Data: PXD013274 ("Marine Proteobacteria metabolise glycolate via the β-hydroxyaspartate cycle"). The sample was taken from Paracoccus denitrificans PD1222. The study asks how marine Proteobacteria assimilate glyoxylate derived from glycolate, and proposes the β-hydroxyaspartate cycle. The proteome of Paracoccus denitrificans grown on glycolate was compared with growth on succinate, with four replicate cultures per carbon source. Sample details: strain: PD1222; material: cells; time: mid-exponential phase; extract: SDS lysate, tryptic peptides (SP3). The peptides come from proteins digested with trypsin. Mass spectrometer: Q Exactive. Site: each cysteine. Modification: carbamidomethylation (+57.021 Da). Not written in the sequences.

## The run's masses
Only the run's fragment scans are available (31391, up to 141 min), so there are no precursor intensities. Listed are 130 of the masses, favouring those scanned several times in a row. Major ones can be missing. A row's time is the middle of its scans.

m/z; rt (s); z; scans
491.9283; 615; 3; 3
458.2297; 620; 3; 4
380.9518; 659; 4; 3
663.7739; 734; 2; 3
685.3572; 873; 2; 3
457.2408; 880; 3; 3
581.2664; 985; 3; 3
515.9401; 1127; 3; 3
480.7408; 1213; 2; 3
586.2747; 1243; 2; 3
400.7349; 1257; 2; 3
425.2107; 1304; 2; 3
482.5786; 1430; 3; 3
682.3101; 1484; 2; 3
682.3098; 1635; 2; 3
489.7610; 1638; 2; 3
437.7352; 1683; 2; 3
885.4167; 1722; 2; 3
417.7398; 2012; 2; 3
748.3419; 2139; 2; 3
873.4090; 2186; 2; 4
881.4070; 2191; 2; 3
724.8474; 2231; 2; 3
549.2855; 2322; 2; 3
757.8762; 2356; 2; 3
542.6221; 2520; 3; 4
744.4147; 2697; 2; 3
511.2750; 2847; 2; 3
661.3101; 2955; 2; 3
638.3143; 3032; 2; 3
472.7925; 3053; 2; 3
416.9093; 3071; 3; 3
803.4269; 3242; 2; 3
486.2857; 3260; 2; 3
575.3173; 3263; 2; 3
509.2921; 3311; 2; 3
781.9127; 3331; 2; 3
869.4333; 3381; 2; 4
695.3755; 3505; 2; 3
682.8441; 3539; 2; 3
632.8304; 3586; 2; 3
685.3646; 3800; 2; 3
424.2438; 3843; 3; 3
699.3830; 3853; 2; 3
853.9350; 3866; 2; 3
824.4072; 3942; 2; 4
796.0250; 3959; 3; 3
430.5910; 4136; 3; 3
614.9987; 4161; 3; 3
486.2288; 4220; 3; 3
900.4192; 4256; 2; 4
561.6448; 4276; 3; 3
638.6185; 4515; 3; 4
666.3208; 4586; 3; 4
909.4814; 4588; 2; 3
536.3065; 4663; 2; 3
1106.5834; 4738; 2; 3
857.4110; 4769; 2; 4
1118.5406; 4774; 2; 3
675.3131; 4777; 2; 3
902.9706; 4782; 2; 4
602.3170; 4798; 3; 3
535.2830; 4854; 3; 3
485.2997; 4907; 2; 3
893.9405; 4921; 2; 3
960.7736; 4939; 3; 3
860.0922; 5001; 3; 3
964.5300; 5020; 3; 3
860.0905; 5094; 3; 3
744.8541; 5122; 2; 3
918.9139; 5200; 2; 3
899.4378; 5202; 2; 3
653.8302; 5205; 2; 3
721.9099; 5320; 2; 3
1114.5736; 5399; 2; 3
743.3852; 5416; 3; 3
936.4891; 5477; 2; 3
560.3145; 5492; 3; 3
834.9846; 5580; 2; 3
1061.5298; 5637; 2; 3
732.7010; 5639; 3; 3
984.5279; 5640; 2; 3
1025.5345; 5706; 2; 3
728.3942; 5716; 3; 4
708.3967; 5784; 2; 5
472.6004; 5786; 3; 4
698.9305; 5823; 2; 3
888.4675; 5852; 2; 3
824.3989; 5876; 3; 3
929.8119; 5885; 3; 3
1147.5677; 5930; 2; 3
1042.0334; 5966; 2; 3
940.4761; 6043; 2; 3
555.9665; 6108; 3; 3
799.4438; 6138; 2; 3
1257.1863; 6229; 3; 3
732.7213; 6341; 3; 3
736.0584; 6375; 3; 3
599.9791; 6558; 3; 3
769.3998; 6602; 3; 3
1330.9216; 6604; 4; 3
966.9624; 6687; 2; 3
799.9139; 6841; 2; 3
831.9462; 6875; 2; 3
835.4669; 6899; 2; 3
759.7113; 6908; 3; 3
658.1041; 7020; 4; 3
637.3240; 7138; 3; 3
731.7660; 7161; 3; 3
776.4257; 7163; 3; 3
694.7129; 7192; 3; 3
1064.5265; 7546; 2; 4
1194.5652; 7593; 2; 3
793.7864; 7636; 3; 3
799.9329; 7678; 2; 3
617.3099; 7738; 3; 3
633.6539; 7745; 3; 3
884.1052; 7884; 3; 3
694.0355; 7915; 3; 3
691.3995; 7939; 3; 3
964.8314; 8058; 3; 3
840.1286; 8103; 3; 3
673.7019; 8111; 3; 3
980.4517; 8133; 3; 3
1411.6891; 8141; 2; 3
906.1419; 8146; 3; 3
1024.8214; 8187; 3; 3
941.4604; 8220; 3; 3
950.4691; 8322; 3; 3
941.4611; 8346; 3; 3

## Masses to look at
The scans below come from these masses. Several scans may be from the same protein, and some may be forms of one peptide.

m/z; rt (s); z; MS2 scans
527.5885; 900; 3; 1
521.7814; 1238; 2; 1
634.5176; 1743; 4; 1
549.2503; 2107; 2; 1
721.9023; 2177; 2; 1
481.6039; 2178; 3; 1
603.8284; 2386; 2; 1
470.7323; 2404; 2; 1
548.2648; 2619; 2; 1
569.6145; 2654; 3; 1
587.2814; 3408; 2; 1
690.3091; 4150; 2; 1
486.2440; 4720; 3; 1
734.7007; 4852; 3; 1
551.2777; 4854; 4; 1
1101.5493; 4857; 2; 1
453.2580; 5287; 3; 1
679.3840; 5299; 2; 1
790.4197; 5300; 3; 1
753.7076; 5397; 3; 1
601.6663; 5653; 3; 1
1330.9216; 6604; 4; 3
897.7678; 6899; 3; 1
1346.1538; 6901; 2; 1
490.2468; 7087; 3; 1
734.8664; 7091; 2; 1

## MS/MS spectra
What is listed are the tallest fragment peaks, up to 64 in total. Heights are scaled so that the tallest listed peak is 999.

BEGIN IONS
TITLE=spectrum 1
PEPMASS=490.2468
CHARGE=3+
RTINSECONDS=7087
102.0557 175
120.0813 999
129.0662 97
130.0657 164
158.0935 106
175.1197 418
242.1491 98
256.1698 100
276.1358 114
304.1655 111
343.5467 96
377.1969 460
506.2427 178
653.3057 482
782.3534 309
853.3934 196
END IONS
Best candidate: GALAGFVAEFEAMR (99%)
Source protein: Queuine tRNA-ribosyltransferase (tgt, A1B392)
Fragment assignments:
120.0813	F immonium
653.3057	y5
377.1969	y3
175.1197	y1
782.3534	y6
853.3934	y7
506.2427	y4
102.0557	E immonium
276.1358	internal AGF
304.1655	internal GFV
158.0935	y1-NH3
242.1491	b3
129.0662	b2

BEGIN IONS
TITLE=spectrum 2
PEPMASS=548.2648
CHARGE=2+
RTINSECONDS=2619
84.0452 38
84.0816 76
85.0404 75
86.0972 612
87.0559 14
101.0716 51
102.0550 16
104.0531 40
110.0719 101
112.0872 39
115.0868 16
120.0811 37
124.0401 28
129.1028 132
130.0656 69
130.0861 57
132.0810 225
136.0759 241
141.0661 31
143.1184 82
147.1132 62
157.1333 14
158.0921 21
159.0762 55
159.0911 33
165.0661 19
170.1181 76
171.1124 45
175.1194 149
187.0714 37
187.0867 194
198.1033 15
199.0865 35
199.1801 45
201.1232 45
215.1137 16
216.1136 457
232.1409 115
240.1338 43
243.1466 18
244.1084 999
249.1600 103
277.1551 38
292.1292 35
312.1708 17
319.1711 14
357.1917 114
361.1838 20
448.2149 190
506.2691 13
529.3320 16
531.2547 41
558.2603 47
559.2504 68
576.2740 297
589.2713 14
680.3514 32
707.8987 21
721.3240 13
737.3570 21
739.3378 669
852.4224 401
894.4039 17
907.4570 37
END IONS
Best candidate: GWLYQSEGR (99%)
Source protein: Regulatory protein, IclR (Pden_3248, A1B735)
Fragment assignments:
244.1084	b2
739.3378	y6
86.0972	L/I immonium
216.1136	a2
852.4224	y7
576.2740	y5
136.0759	Y immonium
448.2149	y4
175.1194	y1
232.1409	y2
357.1917	b3
249.1600	internal LY-CO
559.2504	y5-NH3
159.0762	internal EG-CO
101.0716	Q immonium
558.2603	y5-H2O
112.0872	R-NH3 immonium
84.0452	E-H2O immonium
277.1551	internal LY
187.0714	internal EG
292.1292	internal YQ
159.0911	W immonium
158.0921	y1-NH3
361.1838	y3
102.0550	E immonium
215.1137	y2-NH3
721.3240	y6-H2O

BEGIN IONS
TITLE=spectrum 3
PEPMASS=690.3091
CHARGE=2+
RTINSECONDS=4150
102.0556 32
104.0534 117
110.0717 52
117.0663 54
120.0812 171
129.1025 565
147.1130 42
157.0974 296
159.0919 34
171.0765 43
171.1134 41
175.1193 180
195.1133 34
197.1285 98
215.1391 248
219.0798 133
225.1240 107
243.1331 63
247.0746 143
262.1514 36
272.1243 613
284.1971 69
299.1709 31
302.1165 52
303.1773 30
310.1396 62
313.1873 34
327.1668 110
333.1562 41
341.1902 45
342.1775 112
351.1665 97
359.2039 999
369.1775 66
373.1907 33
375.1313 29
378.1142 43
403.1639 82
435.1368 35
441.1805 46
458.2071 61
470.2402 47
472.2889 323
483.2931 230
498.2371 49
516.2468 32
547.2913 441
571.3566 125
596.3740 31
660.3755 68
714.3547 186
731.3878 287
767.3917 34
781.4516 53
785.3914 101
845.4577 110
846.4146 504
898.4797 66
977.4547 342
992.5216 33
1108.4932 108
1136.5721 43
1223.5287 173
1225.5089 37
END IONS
Best candidate: GVDMMDCVLPSR (99%)
Source protein: Queuine tRNA-ribosyltransferase (tgt, A1B392)
Fragment assignments:
359.2039	y3
272.1243	b3
129.1025	a2
846.4146	y7
977.4547	y8
472.2889	y4
157.0974	b2
731.3878	y6
714.3547	y6-NH3
175.1193	y1
1223.5287	y10
247.0746	internal DM
219.0798	internal DM-CO
571.3566	y5
104.0534	M immonium
342.1775	y3-NH3
1108.4932	y9
403.1639	b4
470.2402	internal CVLP
341.1902	y3-H2O
378.1142	internal DMM
262.1514	y2
373.1907	internal CVL
375.1313	internal DCV

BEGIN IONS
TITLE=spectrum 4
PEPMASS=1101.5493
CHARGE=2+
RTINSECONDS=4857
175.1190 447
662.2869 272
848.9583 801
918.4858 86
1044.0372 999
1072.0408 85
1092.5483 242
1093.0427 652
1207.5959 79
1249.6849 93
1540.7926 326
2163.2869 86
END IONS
Best candidate: DAFGDRPGHALFGIMQGGVTR (90%)
Source protein: Queuine tRNA-ribosyltransferase (tgt, A1B392)
Fragment assignments:
1044.0372	y20++
848.9583	y16++
1093.0427	precursor-NH3++
175.1190	y1
1540.7926	y15
662.2869	b6
1092.5483	precursor-H2O++
1249.6849	y12
918.4858	y9

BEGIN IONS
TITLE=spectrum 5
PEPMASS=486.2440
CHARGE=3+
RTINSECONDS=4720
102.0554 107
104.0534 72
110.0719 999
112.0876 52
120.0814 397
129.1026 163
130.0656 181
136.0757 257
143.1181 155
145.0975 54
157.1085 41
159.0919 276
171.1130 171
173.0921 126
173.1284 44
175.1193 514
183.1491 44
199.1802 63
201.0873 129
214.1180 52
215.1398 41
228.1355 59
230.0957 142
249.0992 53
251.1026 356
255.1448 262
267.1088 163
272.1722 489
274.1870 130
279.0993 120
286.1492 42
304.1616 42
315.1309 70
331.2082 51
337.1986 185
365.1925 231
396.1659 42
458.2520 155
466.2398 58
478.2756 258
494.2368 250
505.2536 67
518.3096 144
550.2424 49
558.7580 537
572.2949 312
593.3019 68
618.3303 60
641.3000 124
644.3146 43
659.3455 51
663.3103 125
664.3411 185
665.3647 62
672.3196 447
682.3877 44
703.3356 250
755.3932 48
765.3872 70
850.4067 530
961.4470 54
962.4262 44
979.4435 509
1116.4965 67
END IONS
Best candidate: LGGLHEFMNWPR (99%)
Source protein: Queuine tRNA-ribosyltransferase (tgt, A1B392)
Fragment assignments:
110.0719	H immonium
558.7580	y8++
850.4067	y6
175.1193	y1
979.4435	y7
272.1722	y2
672.3196	y11++
120.0814	F immonium
572.2949	y4
159.0919	W immonium
255.1448	y2-NH3
478.2756	b5
703.3356	y5
365.1925	internal GGLH
171.1130	b2
267.1088	internal HE
143.1181	a2
458.2520	y3
663.3103	y11-H2O++
102.0554	E immonium
104.0534	M immonium
1116.4965	y8
228.1355	b3
961.4470	y7-H2O
249.0992	internal HE-H2O
112.0876	R-NH3 immonium
550.2424	y8-NH3++
962.4262	y7-NH3
304.1616	b6++
157.1085	y1-H2O

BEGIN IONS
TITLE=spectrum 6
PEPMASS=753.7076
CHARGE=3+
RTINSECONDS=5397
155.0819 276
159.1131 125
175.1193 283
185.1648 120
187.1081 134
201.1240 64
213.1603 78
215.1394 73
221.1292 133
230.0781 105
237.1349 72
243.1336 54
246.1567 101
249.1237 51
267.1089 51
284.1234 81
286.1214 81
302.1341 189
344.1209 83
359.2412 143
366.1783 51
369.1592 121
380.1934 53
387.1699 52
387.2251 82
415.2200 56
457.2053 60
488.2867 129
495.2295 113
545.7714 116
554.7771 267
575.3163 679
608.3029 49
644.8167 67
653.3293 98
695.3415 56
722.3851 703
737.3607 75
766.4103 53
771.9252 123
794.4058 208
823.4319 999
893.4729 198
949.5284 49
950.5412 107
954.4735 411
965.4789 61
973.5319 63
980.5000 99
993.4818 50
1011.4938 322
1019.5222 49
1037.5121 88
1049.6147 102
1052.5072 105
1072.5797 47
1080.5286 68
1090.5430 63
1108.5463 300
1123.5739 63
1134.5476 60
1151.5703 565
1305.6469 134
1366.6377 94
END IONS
Best candidate: VSDILEHVSGNPGMTFSELAR (99%)
Source protein: Regulatory protein, IclR (Pden_3248, A1B735)
Fragment assignments:
823.4319	y7
722.3851	y6
575.3163	y5
1151.5703	b11
954.4735	y8
1011.4938	y9
1108.5463	y10
175.1193	y1
155.0819	internal PG
554.7771	y10++
794.4058	b7
893.4729	b8
302.1341	b3
359.2412	y3
1305.6469	b13
187.1081	b2
221.1292	internal TF-CO
488.2867	y4
159.1131	a2
545.7714	y10-H2O++
246.1567	y2
980.5000	b9
653.3293	b13++
1366.6377	y13
387.2251	a4
286.1214	internal PGM
284.1234	b3-H2O
215.1394	internal LE-CO
237.1349	internal HV
1080.5286	y20++
644.8167	b13-NH3++
1123.5739	a11
1090.5430	y10-H2O
1134.5476	b11-NH3
415.2200	b4
243.1336	internal LE
380.1934	internal LEH
766.4103	a7
387.1699	internal PGMT
366.1783	internal EHV
249.1237	internal TF
267.1089	internal EH
993.4818	y9-H2O
1019.5222	b10-H2O

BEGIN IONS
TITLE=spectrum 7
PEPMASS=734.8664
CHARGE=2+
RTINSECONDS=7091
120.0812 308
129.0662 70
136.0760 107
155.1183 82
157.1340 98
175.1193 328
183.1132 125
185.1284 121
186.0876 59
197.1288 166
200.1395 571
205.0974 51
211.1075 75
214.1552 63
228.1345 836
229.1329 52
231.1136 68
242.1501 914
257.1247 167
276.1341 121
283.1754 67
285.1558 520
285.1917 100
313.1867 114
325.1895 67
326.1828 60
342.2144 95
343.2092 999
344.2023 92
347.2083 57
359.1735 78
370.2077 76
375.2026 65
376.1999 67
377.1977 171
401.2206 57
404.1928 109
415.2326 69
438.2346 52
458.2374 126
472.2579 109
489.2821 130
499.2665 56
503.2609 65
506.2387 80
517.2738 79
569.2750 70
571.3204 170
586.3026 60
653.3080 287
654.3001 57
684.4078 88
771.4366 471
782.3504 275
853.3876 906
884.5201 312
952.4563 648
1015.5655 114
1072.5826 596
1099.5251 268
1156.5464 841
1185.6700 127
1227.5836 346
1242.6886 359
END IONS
Same neutral mass as scan 1, in a different charge state and at about the same time. Shared peaks include that scan's b2, b3, y1, y3, y4, y5, y6 and y7.
Best candidate: GALAGFVAEFEAMR (99%)
Source protein: Queuine tRNA-ribosyltransferase (tgt, A1B392)
Fragment assignments:
242.1501	b3
853.3876	y7
1156.5464	y10
952.4563	y8
1227.5836	y11
175.1193	y1
120.0812	F immonium
653.3080	y5
782.3504	y6
1099.5251	y9
377.1977	y3
489.2821	a6
276.1341	internal AGF
185.1284	internal AL
313.1867	b4
285.1917	a4
157.1340	internal AL-CO
342.2144	a5
506.2387	y4
517.2738	b6
370.2077	b5
129.0662	b2
375.2026	internal AGFV
214.1552	a3
499.2665	b6-H2O
205.0974	internal GF
Looks chimeric with: NLGLGMISILDPAR/2 at m/z 735.41, with b2 228.1345, b3 285.1558, y3 343.2092, y4 458.2374, y5 571.3204, b6 586.3026, y6 684.4078, y7 771.4366, y8 884.5201, y9 1015.5655, y10 1072.5826, y11 1185.6700, y12 1242.6886

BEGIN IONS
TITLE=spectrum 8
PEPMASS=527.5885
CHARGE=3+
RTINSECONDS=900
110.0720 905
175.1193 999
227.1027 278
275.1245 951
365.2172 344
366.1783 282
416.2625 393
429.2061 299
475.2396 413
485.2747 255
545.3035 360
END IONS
Best candidate: HHLSPETSM(ox)EIQR (90%)
Source protein: Queuine tRNA-ribosyltransferase (tgt, A1B392)
Fragment assignments:
175.1193	y1
275.1245	b2
110.0720	H immonium
475.2396	b4
416.2625	y3
545.3035	y4
227.1027	internal PE

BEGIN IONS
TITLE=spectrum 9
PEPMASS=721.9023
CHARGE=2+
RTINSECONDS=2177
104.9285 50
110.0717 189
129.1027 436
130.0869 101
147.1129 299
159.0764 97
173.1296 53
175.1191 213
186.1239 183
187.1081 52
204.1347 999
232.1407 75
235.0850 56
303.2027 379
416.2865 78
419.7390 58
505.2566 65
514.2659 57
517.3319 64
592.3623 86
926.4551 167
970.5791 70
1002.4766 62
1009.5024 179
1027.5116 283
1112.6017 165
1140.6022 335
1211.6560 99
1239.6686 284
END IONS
Best candidate: GSDGRPVASVTLVGK (99%)
Source protein: Regulatory protein, IclR (Pden_3248, A1B735)
Fragment assignments:
204.1347	y2
129.1027	y1-H2O
303.2027	y3
1140.6022	b12
147.1129	y1
1239.6686	b13
1027.5116	b11
186.1239	y2-H2O
1009.5024	b11-H2O
1112.6017	a12
130.0869	y1-NH3
159.0764	internal AS
592.3623	y12++
416.2865	y4
505.2566	b11-H2O++
517.3319	y5
514.2659	b11++
187.1081	y2-NH3

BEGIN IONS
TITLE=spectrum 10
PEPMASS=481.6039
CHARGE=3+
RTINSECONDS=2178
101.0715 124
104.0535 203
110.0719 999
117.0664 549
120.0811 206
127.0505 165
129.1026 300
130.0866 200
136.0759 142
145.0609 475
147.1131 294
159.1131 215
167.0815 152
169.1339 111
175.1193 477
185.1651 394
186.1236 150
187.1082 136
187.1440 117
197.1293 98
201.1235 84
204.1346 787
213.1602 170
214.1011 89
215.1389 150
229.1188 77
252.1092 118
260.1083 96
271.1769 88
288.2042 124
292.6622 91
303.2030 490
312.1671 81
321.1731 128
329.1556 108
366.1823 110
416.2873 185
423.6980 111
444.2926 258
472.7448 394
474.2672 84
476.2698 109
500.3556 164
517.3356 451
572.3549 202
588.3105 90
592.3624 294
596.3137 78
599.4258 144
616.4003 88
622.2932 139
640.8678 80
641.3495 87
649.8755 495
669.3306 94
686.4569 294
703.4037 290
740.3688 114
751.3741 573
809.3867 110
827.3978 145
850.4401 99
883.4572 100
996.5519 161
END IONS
The same neutral mass as scan 9, in a different charge state and at about the same time. Recurring here: that scan's y1, y2, y3, y4, y5 and y12++.
Best candidate: GSDGRPVASVTLVGK (99%)
Source protein: Regulatory protein, IclR (Pden_3248, A1B735)
Fragment assignments:
204.1346	y2
117.0664	a2
649.8755	y13++
303.2030	y3
145.0609	b2
517.3356	y5
129.1026	y1-H2O
147.1131	y1
592.3624	y12++
130.0866	y1-NH3
416.2873	y4
127.0505	b2-H2O
186.1236	y2-H2O
827.3978	b9
187.1082	y2-NH3
740.3688	b8
809.3867	b9-H2O
329.1556	internal DGR
669.3306	b7
616.4003	y6
640.8678	y13-H2O++
Looks chimeric with: HNLQEHSVVLIR/3 at m/z 482.27, with y1 175.1193, b2 252.1092, y2 288.2042, y4 500.3556, y5 599.4258, b5 622.2932, y6 686.4569

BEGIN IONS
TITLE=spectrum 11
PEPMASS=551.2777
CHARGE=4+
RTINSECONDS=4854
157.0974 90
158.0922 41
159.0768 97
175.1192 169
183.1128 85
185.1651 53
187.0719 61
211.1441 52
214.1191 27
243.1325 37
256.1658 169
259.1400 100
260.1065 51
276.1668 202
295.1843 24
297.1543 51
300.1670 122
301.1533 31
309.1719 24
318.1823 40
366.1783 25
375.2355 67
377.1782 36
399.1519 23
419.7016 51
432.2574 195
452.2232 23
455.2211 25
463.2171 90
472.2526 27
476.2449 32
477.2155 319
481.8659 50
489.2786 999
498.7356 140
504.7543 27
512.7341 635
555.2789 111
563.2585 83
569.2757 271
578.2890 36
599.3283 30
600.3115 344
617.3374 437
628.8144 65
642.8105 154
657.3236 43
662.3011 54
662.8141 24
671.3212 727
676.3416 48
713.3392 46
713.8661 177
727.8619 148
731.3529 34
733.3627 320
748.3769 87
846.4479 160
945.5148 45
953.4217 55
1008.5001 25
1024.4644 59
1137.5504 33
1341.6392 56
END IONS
Best candidate: DAFGDRPGHALFGIMQGGVTR (99%)
Source protein: Queuine tRNA-ribosyltransferase (tgt, A1B392)
Fragment assignments:
489.2786	y5
671.3212	b13++
512.7341	b10++
617.3374	y6
600.3115	y6-NH3
477.2155	b9++
569.2757	b11++
276.1668	y2
432.2574	y4
713.8661	y14-NH3++
175.1192	y1
642.8105	b12++
727.8619	b14++
300.1670	y6-H2O++
259.1400	y2-NH3
159.0768	a2
748.3769	y7
375.2355	y3
187.0719	b2
1024.4644	b10
1341.6392	b13
953.4217	b9
260.1065	internal MQ
158.0922	y1-NH3
318.1823	internal LFG
731.3529	y7-NH3
1137.5504	b11
599.3283	y6-H2O
472.2526	y5-NH3
214.1191	internal GGV
366.1783	y7-NH3++
662.8141	b13-NH3++
309.1719	y6++
Looks chimeric with: GVVLGLWSDR/2 at m/z 551.31, with b2 157.0974, b3 256.1658, y3 377.1782, y4 563.2585, y5 676.3416, y6 733.3627, y7 846.4479, y8 945.5148

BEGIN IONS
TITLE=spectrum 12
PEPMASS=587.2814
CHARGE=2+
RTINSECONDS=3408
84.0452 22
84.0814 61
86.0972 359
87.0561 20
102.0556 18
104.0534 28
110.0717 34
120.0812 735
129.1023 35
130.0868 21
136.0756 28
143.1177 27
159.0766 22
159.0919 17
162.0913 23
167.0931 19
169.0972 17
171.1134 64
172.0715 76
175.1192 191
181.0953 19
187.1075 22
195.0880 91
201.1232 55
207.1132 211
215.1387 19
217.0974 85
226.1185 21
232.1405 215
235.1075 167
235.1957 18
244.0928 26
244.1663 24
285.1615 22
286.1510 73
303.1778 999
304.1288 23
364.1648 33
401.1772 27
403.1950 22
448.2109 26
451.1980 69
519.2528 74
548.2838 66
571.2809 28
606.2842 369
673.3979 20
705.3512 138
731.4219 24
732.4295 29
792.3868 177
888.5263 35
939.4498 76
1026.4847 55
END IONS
Best candidate: FSFSVSATDGR (99%)
Source protein: Queuine tRNA-ribosyltransferase (tgt, A1B392)
Fragment assignments:
120.0812	F immonium
606.2842	y6
232.1405	y2
207.1132	a2
175.1192	y1
792.3868	y8
235.1075	b2
705.3512	y7
217.0974	b2-H2O
939.4498	y9
519.2528	y5
451.1980	b4-H2O
1026.4847	y10
364.1648	b3-H2O
448.2109	y4
187.1075	internal SV
159.0766	internal SA
169.0972	internal SV-H2O

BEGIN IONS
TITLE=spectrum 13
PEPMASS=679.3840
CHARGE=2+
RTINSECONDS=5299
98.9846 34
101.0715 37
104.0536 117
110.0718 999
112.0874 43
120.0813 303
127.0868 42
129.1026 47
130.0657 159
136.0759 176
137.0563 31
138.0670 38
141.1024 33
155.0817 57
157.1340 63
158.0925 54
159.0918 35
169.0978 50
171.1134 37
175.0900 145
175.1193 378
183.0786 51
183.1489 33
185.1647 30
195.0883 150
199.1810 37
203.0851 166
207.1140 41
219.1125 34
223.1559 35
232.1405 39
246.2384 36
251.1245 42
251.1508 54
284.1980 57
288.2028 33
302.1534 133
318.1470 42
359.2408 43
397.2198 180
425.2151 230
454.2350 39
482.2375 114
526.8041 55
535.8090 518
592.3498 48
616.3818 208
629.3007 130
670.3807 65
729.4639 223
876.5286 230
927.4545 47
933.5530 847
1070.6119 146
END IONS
Best candidate: SSLHGFISGLLAR (98%)
Source protein: Regulatory protein, IclR (Pden_3248, A1B735)
Fragment assignments:
110.0718	H immonium
933.5530	y9
535.8090	y10++
175.1193	y1
120.0813	F immonium
425.2151	b4
876.5286	y8
729.4639	y7
616.3818	y6
397.2198	a4
195.0883	internal HG
1070.6119	y10
629.3007	b6
482.2375	b5
670.3807	precursor-H2O++
284.1980	internal GLL
526.8041	y10-H2O++
158.0925	y1-NH3
251.1508	internal LH
592.3498	y11++
359.2408	y3
112.0874	R-NH3 immonium
171.1134	internal GL
223.1559	internal LH-CO

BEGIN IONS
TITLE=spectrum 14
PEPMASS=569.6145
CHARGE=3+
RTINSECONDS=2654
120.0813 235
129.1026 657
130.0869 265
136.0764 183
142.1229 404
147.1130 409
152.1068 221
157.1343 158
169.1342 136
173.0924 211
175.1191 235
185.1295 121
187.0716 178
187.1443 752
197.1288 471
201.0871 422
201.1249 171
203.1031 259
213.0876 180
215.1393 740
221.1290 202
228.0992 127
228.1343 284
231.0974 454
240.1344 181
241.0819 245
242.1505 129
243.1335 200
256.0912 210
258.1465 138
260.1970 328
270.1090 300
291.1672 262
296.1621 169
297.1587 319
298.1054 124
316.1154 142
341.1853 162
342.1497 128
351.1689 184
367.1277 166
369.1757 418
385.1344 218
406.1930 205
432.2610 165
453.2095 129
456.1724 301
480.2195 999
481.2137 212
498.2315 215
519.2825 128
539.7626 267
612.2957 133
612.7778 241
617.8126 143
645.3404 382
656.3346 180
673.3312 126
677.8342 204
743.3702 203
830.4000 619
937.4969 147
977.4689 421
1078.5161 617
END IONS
Best candidate: LTEEGVTFSSHIDGSK (99%)
Source protein: Queuine tRNA-ribosyltransferase (tgt, A1B392)
Fragment assignments:
187.1443	a2
215.1393	b2
129.1026	y1-H2O
830.4000	y8
1078.5161	y10
197.1288	b2-H2O
977.4689	y9
147.1130	y1
539.7626	y10++
130.0869	y1-NH3
291.1672	y3
120.0813	F immonium
406.1930	y4
743.3702	y7
240.1344	internal GVT-H2O
656.3346	y6
617.8126	y12++
316.1154	internal EEG
258.1465	internal GVT
453.2095	internal SHID
519.2825	y5
673.3312	y13-H2O++
298.1054	internal EEG-H2O

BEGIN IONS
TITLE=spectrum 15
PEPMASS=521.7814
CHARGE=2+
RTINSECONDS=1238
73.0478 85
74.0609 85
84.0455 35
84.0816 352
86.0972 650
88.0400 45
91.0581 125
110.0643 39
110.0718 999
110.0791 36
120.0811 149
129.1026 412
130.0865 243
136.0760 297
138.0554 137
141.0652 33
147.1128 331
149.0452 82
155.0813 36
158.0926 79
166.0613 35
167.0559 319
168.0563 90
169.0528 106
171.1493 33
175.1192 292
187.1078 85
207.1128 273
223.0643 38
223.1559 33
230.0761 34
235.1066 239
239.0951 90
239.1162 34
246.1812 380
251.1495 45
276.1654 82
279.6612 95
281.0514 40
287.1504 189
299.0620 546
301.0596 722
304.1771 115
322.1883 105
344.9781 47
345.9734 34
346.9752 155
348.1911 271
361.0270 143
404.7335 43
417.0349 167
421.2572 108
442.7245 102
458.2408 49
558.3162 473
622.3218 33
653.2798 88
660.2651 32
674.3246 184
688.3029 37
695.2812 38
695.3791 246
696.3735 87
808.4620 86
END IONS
Best candidate: AYLHHVFR (99%)
Source protein: Queuine tRNA-ribosyltransferase (tgt, A1B392)
Fragment assignments:
110.0718	H immonium
86.0972	L/I immonium
558.3162	y4
136.0760	Y immonium
175.1192	y1
207.1128	a2
348.1911	b3
695.3791	y5
235.1066	b2
120.0811	F immonium
304.1771	y2-H2O
421.2572	y3
322.1883	y2
279.6612	y4++
808.4620	y6
158.0926	y1-NH3
251.1495	internal LH
404.7335	y6++
223.1559	internal LH-CO

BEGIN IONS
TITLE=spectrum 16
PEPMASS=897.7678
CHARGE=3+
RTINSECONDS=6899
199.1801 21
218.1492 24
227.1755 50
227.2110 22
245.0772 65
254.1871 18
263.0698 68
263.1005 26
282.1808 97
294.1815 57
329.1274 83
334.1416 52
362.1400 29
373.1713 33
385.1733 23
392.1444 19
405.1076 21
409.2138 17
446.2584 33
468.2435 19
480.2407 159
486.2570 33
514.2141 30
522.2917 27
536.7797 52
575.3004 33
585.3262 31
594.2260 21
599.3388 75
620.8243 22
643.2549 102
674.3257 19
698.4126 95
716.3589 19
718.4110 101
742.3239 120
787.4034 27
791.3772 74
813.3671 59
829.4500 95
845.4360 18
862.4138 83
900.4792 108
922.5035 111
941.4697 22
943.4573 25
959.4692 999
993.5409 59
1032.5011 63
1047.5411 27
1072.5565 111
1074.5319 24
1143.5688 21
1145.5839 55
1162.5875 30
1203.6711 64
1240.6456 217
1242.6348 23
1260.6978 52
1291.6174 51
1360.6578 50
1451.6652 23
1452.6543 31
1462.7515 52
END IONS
Best candidate: LLGSDIVMAFDECPALPASEEEVAK (99%)
Source protein: Queuine tRNA-ribosyltransferase (tgt, A1B392)
Fragment assignments:
959.4692	y9
1240.6456	y12
480.2407	y9++
1072.5565	y10
900.4792	b9
643.2549	internal PASEEE
282.1808	internal PAL
829.4500	b8
698.4126	b7
862.4138	y8
329.1274	internal CPA
599.3388	b6
791.3772	y7
245.0772	internal DE
334.1416	internal AFD
536.7797	y10++
1291.6174	b12
227.1755	b2
373.1713	internal LGSD
575.3004	y5
446.2584	y4
486.2570	b5
1162.5875	b11
514.2141	internal PASEE
1047.5411	b10
263.1005	internal FD
218.1492	y2
1451.6652	b13
385.1733	internal PASE
941.4697	y9-H2O
620.8243	y12++
405.1076	internal DEC
199.1801	a2
1143.5688	y11
392.1444	internal FDE
468.2435	b5-H2O

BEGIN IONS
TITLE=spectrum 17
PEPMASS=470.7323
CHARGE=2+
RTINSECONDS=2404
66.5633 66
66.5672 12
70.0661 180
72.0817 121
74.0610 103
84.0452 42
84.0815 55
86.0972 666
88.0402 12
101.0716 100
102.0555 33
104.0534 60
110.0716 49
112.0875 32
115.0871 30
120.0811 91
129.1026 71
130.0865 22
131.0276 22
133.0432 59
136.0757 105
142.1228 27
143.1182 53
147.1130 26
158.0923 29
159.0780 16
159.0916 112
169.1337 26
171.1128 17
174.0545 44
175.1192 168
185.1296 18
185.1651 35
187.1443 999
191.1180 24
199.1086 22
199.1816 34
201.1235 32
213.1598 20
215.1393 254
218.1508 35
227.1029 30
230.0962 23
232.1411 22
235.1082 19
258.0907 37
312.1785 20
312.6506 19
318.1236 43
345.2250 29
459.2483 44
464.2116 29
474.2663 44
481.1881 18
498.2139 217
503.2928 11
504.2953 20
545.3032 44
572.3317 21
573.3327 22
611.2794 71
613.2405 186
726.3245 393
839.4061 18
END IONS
Best candidate: TLLDYCR (99%)
Source protein: Regulatory protein, IclR (Pden_3248, A1B735)
Fragment assignments:
187.1443	a2
86.0972	L/I immonium
726.3245	y5
215.1393	b2
498.2139	y3
613.2405	y4
175.1192	y1
136.0757	Y immonium
74.0610	a1
133.0432	C(cam) immonium
318.1236	y2-NH3
112.0875	R-NH3 immonium
158.0923	y1-NH3
839.4061	y6
481.1881	y3-NH3
88.0402	D immonium

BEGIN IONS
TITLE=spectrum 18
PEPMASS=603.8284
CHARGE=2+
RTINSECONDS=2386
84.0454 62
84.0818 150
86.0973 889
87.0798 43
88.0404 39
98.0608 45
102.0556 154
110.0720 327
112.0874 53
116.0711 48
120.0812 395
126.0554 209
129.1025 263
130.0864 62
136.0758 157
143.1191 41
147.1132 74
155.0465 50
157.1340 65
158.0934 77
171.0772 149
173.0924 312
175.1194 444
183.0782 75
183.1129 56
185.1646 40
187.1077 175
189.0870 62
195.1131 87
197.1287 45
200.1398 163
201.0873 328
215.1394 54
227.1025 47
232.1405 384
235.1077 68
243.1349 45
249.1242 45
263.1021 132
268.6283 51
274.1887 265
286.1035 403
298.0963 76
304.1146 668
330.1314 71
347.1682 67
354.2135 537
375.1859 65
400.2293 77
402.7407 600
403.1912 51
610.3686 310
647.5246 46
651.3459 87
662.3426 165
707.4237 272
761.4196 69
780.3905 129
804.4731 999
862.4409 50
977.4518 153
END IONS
Best candidate: STDVPPPIPAGR (99%)
Source protein: Regulatory protein, IclR (Pden_3248, A1B735)
Fragment assignments:
804.4731	y8
86.0973	L/I immonium
304.1146	b3
402.7407	y8++
354.2135	y7++
175.1194	y1
286.1035	b3-H2O
232.1405	y2
610.3686	y6
707.4237	y7
171.0772	b2-H2O
195.1131	internal PP
400.2293	y4
158.0934	y1-NH3
189.0870	b2
112.0874	R-NH3 immonium
197.1287	internal VP
88.0404	D immonium

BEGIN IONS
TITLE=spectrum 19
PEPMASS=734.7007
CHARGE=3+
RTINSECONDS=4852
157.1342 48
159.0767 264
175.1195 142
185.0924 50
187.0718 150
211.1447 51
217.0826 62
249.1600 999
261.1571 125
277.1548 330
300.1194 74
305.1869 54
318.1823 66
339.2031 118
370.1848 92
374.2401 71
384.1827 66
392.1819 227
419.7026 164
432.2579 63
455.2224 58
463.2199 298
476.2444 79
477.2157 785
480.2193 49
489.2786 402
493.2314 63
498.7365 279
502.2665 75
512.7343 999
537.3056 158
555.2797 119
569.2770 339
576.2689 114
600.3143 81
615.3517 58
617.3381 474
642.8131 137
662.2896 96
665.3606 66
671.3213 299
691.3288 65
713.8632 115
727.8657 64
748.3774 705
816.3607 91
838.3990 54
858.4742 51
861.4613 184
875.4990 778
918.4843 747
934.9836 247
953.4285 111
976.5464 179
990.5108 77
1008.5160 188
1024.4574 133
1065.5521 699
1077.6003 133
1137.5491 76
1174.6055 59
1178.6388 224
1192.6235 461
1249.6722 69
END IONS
The same neutral mass as scan 11, in a different charge state and at about the same time. Recurring here: scan 11's b12++, b13++, b14++, y1, y4, y5, y6 and y7.
Best candidate: DAFGDRPGHALFGIMQGGVTR (99%)
Source protein: Queuine tRNA-ribosyltransferase (tgt, A1B392)
Fragment assignments:
512.7343	b10++
477.2157	b9++
918.4843	y9
748.3774	y7
1065.5521	y10
617.3381	y6
489.2786	y5
569.2770	b11++
671.3213	b13++
159.0767	a2
934.9836	y18++
1178.6388	y11
1008.5160	y19++
861.4613	y8
187.0718	b2
175.1195	y1
642.8131	b12++
1024.4574	b10
713.8632	y14-NH3++
953.4285	b9
662.2896	b6
816.3607	b8
600.3143	y6-NH3
1137.5491	b11
1249.6722	y12
318.1823	internal LFG
727.8657	b14++
432.2579	y4

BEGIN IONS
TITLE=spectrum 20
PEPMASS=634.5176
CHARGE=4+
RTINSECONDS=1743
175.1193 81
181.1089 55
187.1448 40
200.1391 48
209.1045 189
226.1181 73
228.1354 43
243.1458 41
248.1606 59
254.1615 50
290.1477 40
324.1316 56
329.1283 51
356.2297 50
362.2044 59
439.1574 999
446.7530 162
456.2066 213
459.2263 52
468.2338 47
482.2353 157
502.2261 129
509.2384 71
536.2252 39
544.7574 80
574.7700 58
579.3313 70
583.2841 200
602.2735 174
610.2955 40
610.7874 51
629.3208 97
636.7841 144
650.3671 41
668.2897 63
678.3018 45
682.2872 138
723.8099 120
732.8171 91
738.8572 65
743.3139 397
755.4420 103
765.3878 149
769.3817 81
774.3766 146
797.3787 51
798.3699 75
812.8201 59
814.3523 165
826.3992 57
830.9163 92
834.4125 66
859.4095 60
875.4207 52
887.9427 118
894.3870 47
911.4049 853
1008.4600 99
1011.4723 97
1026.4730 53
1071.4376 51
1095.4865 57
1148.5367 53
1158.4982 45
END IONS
Best candidate: HADDPRPLDADCTCPACTGYSR (99%)
Source protein: Queuine tRNA-ribosyltransferase (tgt, A1B392)
Fragment assignments:
439.1574	b4
911.4049	y8
743.3139	y6
456.2066	y8++
583.2841	y5
209.1045	b2
602.2735	b11++
814.3523	y7
482.2353	y4
682.2872	b12++
723.8099	b13-H2O++
732.8171	b13++
175.1193	y1
544.7574	b10++
509.2384	b9++
812.8201	b14++
324.1316	b3
181.1089	a2
329.1283	internal CPA
1071.4376	y9
254.1615	internal PR
894.3870	y8-NH3
650.3671	internal PRPLDA
536.2252	y9++

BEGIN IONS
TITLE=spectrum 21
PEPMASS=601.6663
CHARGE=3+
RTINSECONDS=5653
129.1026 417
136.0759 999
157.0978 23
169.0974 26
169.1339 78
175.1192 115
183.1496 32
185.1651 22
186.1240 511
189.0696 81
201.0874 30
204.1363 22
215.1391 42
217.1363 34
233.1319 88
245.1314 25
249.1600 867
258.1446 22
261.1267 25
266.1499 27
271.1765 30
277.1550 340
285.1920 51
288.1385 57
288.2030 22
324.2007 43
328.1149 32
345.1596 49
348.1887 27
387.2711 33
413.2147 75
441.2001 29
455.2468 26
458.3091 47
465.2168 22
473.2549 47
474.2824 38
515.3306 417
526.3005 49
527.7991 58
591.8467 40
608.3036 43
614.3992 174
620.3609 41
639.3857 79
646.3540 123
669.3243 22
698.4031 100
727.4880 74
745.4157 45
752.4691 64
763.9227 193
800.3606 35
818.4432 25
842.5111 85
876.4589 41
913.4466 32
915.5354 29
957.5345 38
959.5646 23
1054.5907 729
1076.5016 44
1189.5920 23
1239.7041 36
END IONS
Best candidate: YLMGVGKPDDIVGAVLR (99%)
Source protein: Queuine tRNA-ribosyltransferase (tgt, A1B392)
Fragment assignments:
136.0759	Y immonium
249.1600	a2
1054.5907	y10
186.1240	internal GK
129.1026	internal GV-CO
515.3306	y5
277.1550	b2
763.9227	y15++
614.3992	y6
175.1192	y1
698.4031	y14++
842.5111	y8
189.0696	internal MG
727.4880	y7
527.7991	y10++
288.1385	internal MGV
285.1920	internal VGK
345.1596	internal MGVG
458.3091	y4
1076.5016	b10
620.3609	y12++
591.8467	y11++
957.5345	y9
1239.7041	y12
217.1363	internal LM-CO
387.2711	y3
328.1149	internal PDD
271.1765	y2-NH3
441.2001	internal PDDI
245.1314	internal LM
157.0978	internal GV
1189.5920	b11
465.2168	b4
288.2030	y2
Looks chimeric with: M(ox)IAELEDAYILLHEK/3 at m/z 601.98, with b2 261.1267, y3 413.2147, y4 526.3005, y5 639.3857, y6 752.4691, y7 915.5354

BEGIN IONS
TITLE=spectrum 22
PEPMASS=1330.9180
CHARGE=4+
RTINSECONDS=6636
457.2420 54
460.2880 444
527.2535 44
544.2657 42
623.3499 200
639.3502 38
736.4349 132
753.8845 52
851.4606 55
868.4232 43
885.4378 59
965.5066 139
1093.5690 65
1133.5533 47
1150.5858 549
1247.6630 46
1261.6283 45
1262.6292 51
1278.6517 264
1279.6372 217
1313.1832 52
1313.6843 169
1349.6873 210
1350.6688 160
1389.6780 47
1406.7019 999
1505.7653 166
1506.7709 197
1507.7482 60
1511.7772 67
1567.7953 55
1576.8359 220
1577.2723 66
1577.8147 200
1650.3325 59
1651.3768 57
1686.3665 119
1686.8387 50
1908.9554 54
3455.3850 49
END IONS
Best candidate: not identified

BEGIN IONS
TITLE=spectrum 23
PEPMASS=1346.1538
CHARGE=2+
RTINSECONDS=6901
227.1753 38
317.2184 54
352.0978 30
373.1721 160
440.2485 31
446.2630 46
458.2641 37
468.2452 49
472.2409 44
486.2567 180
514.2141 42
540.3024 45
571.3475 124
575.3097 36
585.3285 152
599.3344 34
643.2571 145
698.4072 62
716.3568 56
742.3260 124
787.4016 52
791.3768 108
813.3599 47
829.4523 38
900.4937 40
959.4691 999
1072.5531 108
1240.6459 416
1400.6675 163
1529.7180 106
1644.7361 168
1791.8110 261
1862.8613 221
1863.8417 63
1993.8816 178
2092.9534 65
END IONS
Same neutral mass as scan 16, in a different charge state and at about the same time. The peaks in common include that scan's b8, b9, y4, y5, y7, y9, y10 and y12.
Best candidate: LLGSDIVMAFDECPALPASEEEVAK (99%)
Source protein: Queuine tRNA-ribosyltransferase (tgt, A1B392)
Fragment assignments:
959.4691	y9
1240.6459	y12
1791.8110	y16
1862.8613	y17
486.2567	b5
1993.8816	y18
1644.7361	y15
1400.6675	y13
373.1721	internal LGSD
643.2571	internal PASEEE
571.3475	a6
791.3768	y7
1072.5531	y10
1529.7180	y14
2092.9534	y19
698.4072	b7
317.2184	y3
468.2452	b5-H2O
446.2630	y4
514.2141	internal PASEE
900.4937	b9
829.4523	b8
227.1753	b2
458.2641	a5
575.3097	y5
599.3344	b6

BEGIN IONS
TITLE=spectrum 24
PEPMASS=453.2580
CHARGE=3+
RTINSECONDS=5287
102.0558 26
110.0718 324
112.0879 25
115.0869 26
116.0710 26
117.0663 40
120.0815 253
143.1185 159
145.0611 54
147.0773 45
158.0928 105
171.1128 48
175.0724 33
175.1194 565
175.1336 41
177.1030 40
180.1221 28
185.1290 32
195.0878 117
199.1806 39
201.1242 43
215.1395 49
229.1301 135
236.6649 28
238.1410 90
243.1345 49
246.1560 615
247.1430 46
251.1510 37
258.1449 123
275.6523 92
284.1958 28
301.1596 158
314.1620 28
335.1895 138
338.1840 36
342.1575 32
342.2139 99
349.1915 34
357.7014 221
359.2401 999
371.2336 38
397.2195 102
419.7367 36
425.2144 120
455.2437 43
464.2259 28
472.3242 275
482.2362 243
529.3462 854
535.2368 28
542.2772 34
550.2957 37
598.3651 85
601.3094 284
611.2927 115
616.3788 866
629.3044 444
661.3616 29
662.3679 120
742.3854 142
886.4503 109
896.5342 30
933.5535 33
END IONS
Same neutral mass as scan 13, in a different charge state and at about the same time. Shared peaks include that scan's b4, b5, b6, y1, y3, y6 and y9.
Best candidate: SSLHGFISGLLAR (99%)
Source protein: Regulatory protein, IclR (Pden_3248, A1B735)
Fragment assignments:
359.2401	y3
616.3788	y6
529.3462	y5
246.1560	y2
175.1194	y1
629.3044	b6
110.0718	H immonium
601.3094	a6
472.3242	y4
120.0815	F immonium
482.2362	b5
143.1185	internal GL-CO
742.3854	b7
229.1301	y2-NH3
258.1449	internal ISG
425.2144	b4
195.0878	internal HG
611.2927	b6-H2O
886.4503	b9
158.0928	y1-NH3
397.2195	a4
342.2139	y3-NH3
598.3651	y6-H2O
145.0611	internal SG
171.1128	internal GL
147.0773	a2
455.2437	internal LHGF
201.1242	internal SL
117.0663	internal SG-CO
251.1510	internal LH
338.1840	internal SLH
933.5535	y9
175.0724	b2
185.1290	internal LA
342.1575	internal HGF
464.2259	b5-H2O
236.6649	y4++
284.1958	internal GLL
180.1221	y3++
112.0879	R-NH3 immonium

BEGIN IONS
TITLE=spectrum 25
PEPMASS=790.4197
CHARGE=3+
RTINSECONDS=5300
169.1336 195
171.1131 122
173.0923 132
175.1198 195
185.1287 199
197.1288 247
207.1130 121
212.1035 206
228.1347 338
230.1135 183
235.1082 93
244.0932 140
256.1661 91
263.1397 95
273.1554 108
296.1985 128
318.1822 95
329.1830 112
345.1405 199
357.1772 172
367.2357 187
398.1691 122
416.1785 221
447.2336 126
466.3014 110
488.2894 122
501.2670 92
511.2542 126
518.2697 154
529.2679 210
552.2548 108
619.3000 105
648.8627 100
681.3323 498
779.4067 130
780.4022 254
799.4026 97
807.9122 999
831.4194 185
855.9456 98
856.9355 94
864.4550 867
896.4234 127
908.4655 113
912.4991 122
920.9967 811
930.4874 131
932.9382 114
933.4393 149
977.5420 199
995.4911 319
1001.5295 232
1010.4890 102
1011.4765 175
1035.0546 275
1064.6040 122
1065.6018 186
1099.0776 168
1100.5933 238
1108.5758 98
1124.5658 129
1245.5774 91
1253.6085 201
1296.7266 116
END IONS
Best candidate: ATGADILLGNTYHLMLRPGAER (90%)
Source protein: Queuine tRNA-ribosyltransferase (tgt, A1B392)
Fragment assignments:
807.9122	y14++
864.4550	y15++
920.9967	b17++
1035.0546	y18++
416.1785	b5
529.2679	b6
212.1035	b3-H2O
977.5420	y17++
345.1405	internal TGAD
175.1198	y1
230.1135	b3
357.1772	internal GADI
1099.0776	y20++
244.0932	internal GAD
173.0923	b2
779.4067	y13++
511.2542	b6-H2O
171.1131	internal LG
398.1691	b5-H2O
855.9456	y15-NH3++
799.4026	y14-NH3++
501.2670	a6

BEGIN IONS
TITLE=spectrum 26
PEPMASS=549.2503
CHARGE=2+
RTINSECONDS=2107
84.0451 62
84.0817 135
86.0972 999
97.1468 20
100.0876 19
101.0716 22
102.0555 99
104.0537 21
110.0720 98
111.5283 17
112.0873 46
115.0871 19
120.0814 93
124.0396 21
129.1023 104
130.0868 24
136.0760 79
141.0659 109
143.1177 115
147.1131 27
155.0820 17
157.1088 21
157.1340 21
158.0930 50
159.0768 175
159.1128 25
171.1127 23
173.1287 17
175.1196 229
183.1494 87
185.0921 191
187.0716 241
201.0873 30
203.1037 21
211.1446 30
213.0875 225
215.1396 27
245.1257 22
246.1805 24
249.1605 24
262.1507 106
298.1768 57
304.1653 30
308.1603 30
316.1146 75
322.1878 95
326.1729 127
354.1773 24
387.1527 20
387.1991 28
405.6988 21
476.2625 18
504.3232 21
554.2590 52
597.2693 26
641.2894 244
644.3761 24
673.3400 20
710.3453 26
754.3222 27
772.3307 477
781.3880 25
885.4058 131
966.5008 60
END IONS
Best candidate: DPIMSYESR (99%)
Source protein: Regulatory protein, IclR (Pden_3248, A1B735)
Fragment assignments:
86.0972	L/I immonium
772.3307	y6
641.2894	y5
175.1196	y1
213.0875	b2
185.0921	a2
885.4058	y7
326.1729	b3
262.1507	y2
102.0555	E immonium
183.1494	internal PI-CO
136.0760	Y immonium
84.0451	E-H2O immonium
298.1768	a3
554.2590	y4
158.0930	y1-NH3
112.0873	R-NH3 immonium
308.1603	b3-H2O
211.1446	internal PI
754.3222	y6-H2O
245.1257	y2-NH3
157.1088	y1-H2O
104.0537	M immonium

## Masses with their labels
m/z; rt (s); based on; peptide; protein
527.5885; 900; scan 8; HHLSPETSM(ox)EIQR; tgt
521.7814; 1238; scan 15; AYLHHVFR; tgt
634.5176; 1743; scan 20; HADDPRPLDADCTCPACTGYSR; tgt
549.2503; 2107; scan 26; DPIMSYESR; Regulatory protein, IclR (A1B735)
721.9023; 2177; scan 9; GSDGRPVASVTLVGK; Regulatory protein, IclR (A1B735)
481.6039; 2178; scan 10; GSDGRPVASVTLVGK; Regulatory protein, IclR (A1B735)
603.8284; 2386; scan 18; STDVPPPIPAGR; Regulatory protein, IclR (A1B735)
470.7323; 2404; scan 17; TLLDYCR; Regulatory protein, IclR (A1B735)
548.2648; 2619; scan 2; GWLYQSEGR; Regulatory protein, IclR (A1B735)
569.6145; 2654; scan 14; LTEEGVTFSSHIDGSK; tgt
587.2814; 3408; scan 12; FSFSVSATDGR; tgt
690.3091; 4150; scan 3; GVDMMDCVLPSR; tgt
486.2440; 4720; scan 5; LGGLHEFMNWPR; tgt
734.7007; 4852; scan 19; DAFGDRPGHALFGIMQGGVTR; tgt
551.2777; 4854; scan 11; DAFGDRPGHALFGIMQGGVTR; tgt
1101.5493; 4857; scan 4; DAFGDRPGHALFGIMQGGVTR; tgt
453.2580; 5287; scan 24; SSLHGFISGLLAR; Regulatory protein, IclR (A1B735)
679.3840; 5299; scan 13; SSLHGFISGLLAR; Regulatory protein, IclR (A1B735)
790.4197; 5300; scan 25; ATGADILLGNTYHLMLRPGAER; tgt
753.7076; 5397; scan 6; VSDILEHVSGNPGMTFSELAR; Regulatory protein, IclR (A1B735)
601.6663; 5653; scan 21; YLMGVGKPDDIVGAVLR; tgt
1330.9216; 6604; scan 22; unlabelled; -
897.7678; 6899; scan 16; LLGSDIVMAFDECPALPASEEEVAK; tgt
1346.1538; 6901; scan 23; LLGSDIVMAFDECPALPASEEEVAK; tgt
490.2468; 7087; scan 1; GALAGFVAEFEAMR; tgt
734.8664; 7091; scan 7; GALAGFVAEFEAMR; tgt

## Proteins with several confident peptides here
- Scans 1, 3, 4, 5, 7, 8, 11, 12, 14, 15, 16, 19, 20, 21, 23 and 25: 12 peptides of Queuine tRNA-ribosyltransferase (tgt, A1B392). These scans cover residues 9-19, 56-77, 81-92, 112-165, 179-199, 249-277, 298-327 and 359-372 of its 380 residues.
- Scans 2, 6, 9, 10, 13, 17, 18, 24 and 26: 7 peptides of Regulatory protein, IclR (Pden_3248, A1B735). These scans cover residues 2-13, 27-47, 54-75, 132-140, 214-228 and 242-248 of its 255 residues.